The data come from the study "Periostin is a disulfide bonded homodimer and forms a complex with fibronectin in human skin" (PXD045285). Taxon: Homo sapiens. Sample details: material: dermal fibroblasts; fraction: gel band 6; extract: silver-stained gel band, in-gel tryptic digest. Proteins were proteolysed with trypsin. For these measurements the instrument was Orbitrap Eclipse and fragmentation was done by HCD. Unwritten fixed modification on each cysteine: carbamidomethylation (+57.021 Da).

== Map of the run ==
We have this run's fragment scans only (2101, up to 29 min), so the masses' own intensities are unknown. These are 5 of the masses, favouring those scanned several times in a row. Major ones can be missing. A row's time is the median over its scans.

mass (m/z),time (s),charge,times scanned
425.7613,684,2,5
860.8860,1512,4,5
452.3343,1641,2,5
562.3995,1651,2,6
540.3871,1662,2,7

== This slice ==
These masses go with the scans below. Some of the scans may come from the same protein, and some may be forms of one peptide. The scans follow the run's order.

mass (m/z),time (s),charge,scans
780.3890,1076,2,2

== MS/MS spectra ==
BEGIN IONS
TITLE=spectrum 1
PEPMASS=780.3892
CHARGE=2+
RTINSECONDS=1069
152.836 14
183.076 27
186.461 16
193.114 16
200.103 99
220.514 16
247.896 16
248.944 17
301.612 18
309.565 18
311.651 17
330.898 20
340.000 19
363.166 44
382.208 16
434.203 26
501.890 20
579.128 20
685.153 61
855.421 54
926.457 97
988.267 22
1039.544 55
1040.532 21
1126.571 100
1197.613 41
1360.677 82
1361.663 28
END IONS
Identified fragments: none
Match: none found

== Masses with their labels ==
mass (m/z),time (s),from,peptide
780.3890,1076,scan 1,unlabelled